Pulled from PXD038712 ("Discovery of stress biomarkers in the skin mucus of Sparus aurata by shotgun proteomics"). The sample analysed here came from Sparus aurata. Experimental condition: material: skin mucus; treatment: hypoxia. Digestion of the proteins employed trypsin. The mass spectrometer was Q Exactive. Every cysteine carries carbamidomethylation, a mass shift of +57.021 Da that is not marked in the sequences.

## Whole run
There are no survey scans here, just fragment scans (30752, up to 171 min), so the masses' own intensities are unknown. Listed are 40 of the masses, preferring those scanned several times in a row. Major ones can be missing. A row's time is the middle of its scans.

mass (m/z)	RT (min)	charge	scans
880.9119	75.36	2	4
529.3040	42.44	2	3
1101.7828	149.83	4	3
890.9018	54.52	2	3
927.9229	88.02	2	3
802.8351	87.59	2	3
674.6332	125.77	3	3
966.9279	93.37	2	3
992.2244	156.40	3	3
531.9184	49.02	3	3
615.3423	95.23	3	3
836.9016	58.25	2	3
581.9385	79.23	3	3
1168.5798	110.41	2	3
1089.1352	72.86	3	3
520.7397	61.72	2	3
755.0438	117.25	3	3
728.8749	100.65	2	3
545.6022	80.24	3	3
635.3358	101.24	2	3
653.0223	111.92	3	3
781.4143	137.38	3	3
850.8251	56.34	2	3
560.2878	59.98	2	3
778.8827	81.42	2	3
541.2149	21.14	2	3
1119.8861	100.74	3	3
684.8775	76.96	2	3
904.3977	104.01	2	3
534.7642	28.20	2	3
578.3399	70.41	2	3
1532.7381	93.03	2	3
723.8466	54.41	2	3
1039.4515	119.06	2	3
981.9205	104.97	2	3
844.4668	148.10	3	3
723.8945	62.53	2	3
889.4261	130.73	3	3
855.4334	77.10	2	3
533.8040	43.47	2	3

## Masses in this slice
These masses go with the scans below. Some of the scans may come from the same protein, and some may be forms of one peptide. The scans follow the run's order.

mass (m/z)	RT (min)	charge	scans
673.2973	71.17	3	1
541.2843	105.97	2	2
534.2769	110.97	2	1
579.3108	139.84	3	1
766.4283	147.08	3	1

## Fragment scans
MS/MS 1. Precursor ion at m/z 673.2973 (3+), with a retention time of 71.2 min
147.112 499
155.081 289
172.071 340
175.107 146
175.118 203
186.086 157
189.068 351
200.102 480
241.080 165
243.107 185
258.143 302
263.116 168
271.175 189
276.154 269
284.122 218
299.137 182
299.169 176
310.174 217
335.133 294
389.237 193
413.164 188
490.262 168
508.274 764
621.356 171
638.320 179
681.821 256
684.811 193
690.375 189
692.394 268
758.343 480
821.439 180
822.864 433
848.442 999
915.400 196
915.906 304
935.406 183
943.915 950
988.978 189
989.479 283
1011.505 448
Fragment assignments: 147.112 (y1) | 276.154 (y2) | 389.237 (y3) | 684.811 (y10^2+) | 758.343 (y11^2+) | 822.864 (y12^2+) | 915.400 (y14^2+) | 943.915 (y15^2+) | 189.068 (b2) | 258.143 (y2-H2O) | 935.406 (y15-NH3^2+) | 243.107 (int GGQ) | 915.906 (y14^2+ isotope)
Shortlist:
* MGGQEFCDRYQEQLEK (prob. 99%)
Protein: Atlastin 3 (ATL3, A0A671UIP9)
Probable second peptide in the scan: GAAVAGTGAPGEEEEALPTYK/3 at m/z 673.33, with 200.102 (b3) | 299.169 (b4) | 310.174 (y2) | 508.274 (y4) | 621.356 (y5) | 692.394 (y6) | 821.439 (y7)

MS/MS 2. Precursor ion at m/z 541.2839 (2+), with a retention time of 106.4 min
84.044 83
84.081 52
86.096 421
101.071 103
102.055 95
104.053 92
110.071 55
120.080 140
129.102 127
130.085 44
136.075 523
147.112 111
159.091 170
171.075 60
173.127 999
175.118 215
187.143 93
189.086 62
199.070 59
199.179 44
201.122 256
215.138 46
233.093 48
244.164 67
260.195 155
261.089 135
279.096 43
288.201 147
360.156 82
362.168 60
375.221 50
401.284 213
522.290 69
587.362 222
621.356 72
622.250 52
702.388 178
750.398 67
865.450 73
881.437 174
Fragment assignments: 147.112 (y1) | 260.195 (y2) | 375.221 (y3) | 522.290 (y4) | 621.356 (y5) | 750.398 (y6) | 881.437 (y7) | 201.122 (b2) | 129.102 (y1-H2O) | 130.085 (y1-NH3) | 173.127 (a2) | 233.093 (int ME-CO) | 261.089 (int ME) | 360.156 (int VME) | 362.168 (int VFD) | 84.044 (imm(E-H2O)) | 84.081 (imm(K-NH3)) | 86.096 (imm(L/I)) | 102.055 (imm(E)) | 104.053 (imm(M)) | 120.080 (imm(F))
Shortlist:
* TVMEVFDIK (prob. 99%)
Protein: Glutathione S-transferase (GST3, M9P0A9)
Probable second peptide in the scan: ESYDWLIR/2 at m/z 541.27, with 175.118 (y1) | 288.201 (y2) | 401.284 (y3) | 587.362 (y4) | 702.388 (y5) | 865.450 (y6)

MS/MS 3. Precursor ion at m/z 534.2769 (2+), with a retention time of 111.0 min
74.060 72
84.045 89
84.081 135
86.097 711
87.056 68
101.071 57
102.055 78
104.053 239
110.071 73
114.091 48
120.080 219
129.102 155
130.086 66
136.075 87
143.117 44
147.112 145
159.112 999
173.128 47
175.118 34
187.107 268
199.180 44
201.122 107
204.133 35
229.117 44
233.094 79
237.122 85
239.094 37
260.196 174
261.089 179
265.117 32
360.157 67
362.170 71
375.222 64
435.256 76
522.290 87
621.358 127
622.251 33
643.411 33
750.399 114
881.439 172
Fragment assignments: 147.112 (y1) | 260.196 (y2) | 375.222 (y3) | 522.290 (y4) | 621.358 (y5) | 750.399 (y6) | 881.439 (y7) | 187.107 (b2) | 129.102 (y1-H2O) | 130.086 (y1-NH3) | 159.112 (a2) | 201.122 (int EV-CO) | 229.117 (int EV) | 233.094 (int ME-CO) | 261.089 (int ME) | 360.157 (int VME) | 362.170 (int VFD) | 84.045 (imm(E-H2O)) | 84.081 (imm(K-NH3)) | 86.097 (imm(L/I)) | 102.055 (imm(E)) | 104.053 (imm(M)) | 120.080 (imm(F))
Shortlist:
* SVMEVFDLK (prob. 99%)
Protein: a variant or close relative of Glutathione S-transferase (GST3, M9P0A9)

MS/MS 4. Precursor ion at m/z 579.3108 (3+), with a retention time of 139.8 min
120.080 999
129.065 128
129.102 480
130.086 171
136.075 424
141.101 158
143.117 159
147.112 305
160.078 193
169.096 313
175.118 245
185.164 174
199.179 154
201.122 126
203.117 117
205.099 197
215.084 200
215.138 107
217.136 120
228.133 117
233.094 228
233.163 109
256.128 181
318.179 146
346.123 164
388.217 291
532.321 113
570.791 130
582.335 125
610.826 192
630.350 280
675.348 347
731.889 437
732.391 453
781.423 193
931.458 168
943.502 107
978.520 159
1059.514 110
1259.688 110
Fragment assignments: 147.112 (y1) | 388.217 (y4) | 978.520 (y9) | 1259.688 (y12) | 630.350 (y12^2+) | 233.094 (b2) | 129.102 (y1-H2O) | 130.086 (y1-NH3) | 215.084 (b2-H2O) | 346.123 (b3-H2O) | 205.099 (a2) | 120.080 (imm(F))
Shortlist:
* MTMIPAIDSFLKPGSK (prob. 90%)
Protein: a variant or close relative of Glutathione S-transferase (GST3, M9P0A9)

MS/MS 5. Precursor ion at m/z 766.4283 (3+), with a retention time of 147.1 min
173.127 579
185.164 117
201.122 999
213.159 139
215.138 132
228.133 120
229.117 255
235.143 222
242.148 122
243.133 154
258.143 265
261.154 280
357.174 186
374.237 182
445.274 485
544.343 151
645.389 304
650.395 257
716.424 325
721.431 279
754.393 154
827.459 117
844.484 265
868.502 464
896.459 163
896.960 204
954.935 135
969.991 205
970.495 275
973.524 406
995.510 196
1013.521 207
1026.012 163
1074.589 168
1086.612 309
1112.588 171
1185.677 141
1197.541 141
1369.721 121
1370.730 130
Fragment assignments: 261.154 (y2) | 374.237 (y3) | 445.274 (y4) | 544.343 (y5) | 645.389 (y6) | 716.424 (y7) | 844.484 (y8) | 973.524 (y9) | 1086.612 (y10) | 1185.677 (y11) | 201.122 (b2) | 258.143 (b3) | 1013.521 (b11) | 1112.588 (b12) | 827.459 (y8-NH3) | 995.510 (b11-H2O) | 173.127 (a2) | 185.164 (int VL-CO) | 213.159 (int VL) | 215.138 (int TI) | 228.133 (int LN) | 229.117 (int ID) | 243.133 (int LE) | 357.174 (int IDQ)
Shortlist:
* TVGVTIDQAAGVVLEQATVALNK (prob. 99%)
Protein: Atlastin 3 (ATL3, A0A671UIP9)

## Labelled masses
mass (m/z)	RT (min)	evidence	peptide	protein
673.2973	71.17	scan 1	MGGQEFCDRYQEQLEK	ATL3
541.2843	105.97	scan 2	TVMEVFDIK	GST3
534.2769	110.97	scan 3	SVMEVFDLK	a variant or close relative of GST3
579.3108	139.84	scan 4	MTMIPAIDSFLKPGSK	a variant or close relative of GST3
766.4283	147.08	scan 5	TVGVTIDQAAGVVLEQATVALNK	ATL3

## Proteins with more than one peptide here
- Scans 1 and 5: 2 peptides of Atlastin 3 (ATL3, A0A671UIP9). These scans cover residues 382-397 and 476-498 of its 511 residues.
- Scans 2, 3 and 4: 3 peptides of Glutathione S-transferase (GST3, M9P0A9) or of its close relatives.